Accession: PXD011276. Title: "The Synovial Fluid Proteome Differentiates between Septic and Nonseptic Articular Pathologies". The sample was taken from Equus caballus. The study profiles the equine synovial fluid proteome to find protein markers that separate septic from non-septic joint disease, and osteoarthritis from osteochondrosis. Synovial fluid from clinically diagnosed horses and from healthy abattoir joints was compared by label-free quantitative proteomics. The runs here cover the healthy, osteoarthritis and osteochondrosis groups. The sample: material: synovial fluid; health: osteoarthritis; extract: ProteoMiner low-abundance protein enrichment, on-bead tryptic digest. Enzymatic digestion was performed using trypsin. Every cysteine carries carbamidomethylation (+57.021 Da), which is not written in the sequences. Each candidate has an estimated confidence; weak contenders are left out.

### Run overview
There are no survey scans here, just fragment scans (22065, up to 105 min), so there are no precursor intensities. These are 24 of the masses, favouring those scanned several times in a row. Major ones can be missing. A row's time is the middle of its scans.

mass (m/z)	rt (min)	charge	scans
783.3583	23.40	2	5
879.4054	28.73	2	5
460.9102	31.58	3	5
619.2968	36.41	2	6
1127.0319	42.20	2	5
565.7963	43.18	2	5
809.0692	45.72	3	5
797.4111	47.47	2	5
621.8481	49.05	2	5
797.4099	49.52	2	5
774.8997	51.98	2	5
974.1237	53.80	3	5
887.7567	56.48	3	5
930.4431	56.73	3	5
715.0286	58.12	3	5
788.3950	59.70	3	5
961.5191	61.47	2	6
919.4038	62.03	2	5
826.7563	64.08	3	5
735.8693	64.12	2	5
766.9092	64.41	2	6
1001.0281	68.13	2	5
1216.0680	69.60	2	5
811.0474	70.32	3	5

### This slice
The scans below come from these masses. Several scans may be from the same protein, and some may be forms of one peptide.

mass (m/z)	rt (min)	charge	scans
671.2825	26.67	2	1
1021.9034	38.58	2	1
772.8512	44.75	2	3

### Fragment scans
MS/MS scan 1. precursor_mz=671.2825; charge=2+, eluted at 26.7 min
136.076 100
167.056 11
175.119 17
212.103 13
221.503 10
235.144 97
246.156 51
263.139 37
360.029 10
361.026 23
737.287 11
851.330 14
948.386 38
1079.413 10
What each peak is: 175.119 is y1 +R, 246.156 is y2 +A, 737.287 is y6, 851.330 is y7 +N, 948.386 is y8 +P, 263.139 is b2 +YV, 235.144 is a2, 212.103 is internal PN, 136.076 is immonium Y
Assignment: YVMPNCESDAR [near certain]

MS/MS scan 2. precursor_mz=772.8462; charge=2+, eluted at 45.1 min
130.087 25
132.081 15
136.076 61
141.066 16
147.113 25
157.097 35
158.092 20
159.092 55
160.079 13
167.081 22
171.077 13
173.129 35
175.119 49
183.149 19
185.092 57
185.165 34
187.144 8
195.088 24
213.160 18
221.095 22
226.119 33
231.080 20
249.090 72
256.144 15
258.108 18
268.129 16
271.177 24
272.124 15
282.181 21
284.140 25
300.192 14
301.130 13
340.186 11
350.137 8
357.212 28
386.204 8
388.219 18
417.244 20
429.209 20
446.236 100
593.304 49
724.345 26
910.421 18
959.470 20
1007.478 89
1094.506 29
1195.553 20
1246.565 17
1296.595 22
What each peak is: 175.119 is y1 +R, 446.236 is y4 +PSS, 593.304 is y5 +F, 724.345 is y6 +M, 910.421 is y7 +W, 1007.478 is y8 +P, 1094.506 is y9 +S, 1195.553 is y10 +T, 1296.595 is y11 +T, 249.090 is b2 +M(+15.99)T, 350.137 is b3 +T, 158.092 is y1-NH3, 429.209 is y4-NH3, 185.092 is b2-CH4SO, 231.080 is b2-H2O, 221.095 is a2, 256.144 is internal PW-CO, 272.124 is internal PSS, 284.140 is internal PW, 159.092 is immonium W
Assignment: M(+15.99)TTTSPWMFPSSR [near certain]

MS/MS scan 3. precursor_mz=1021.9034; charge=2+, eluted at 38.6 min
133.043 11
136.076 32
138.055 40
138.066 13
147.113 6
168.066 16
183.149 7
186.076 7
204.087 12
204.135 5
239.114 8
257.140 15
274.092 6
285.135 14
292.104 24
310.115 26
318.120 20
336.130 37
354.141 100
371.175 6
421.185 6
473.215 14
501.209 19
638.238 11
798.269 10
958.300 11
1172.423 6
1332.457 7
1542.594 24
What each peak is: 147.113 is y1 +K, 421.185 is y3 +CN, 638.238 is y5 +GC, 798.269 is y6 +C, 958.300 is y7 +C, 1172.423 is y9 +TL, 1332.457 is y10 +C, 1542.594 is y12 +PI, 354.141 is b3 +DTH, 501.209 is b4 +F, 336.130 is b3-H2O, 473.215 is a4, 239.114 is internal TH, 257.140 is internal HF-CO, 285.135 is internal HF, 371.175 is internal PIC, 133.043 is immonium C(cam)
Assignment: DTHFPICTLCCGCCNK [near certain]

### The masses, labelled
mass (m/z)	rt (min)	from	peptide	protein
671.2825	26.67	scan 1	YVMPNCESDAR	SMOC1
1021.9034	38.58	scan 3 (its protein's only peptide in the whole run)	DTHFPICTLCCGCCNK	Hepcidin antimicrobial peptide (A0A3Q2H0R5) (rests on one peptide)
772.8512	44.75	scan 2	M(+15.99)TTTSPWMFPSSR	LCAT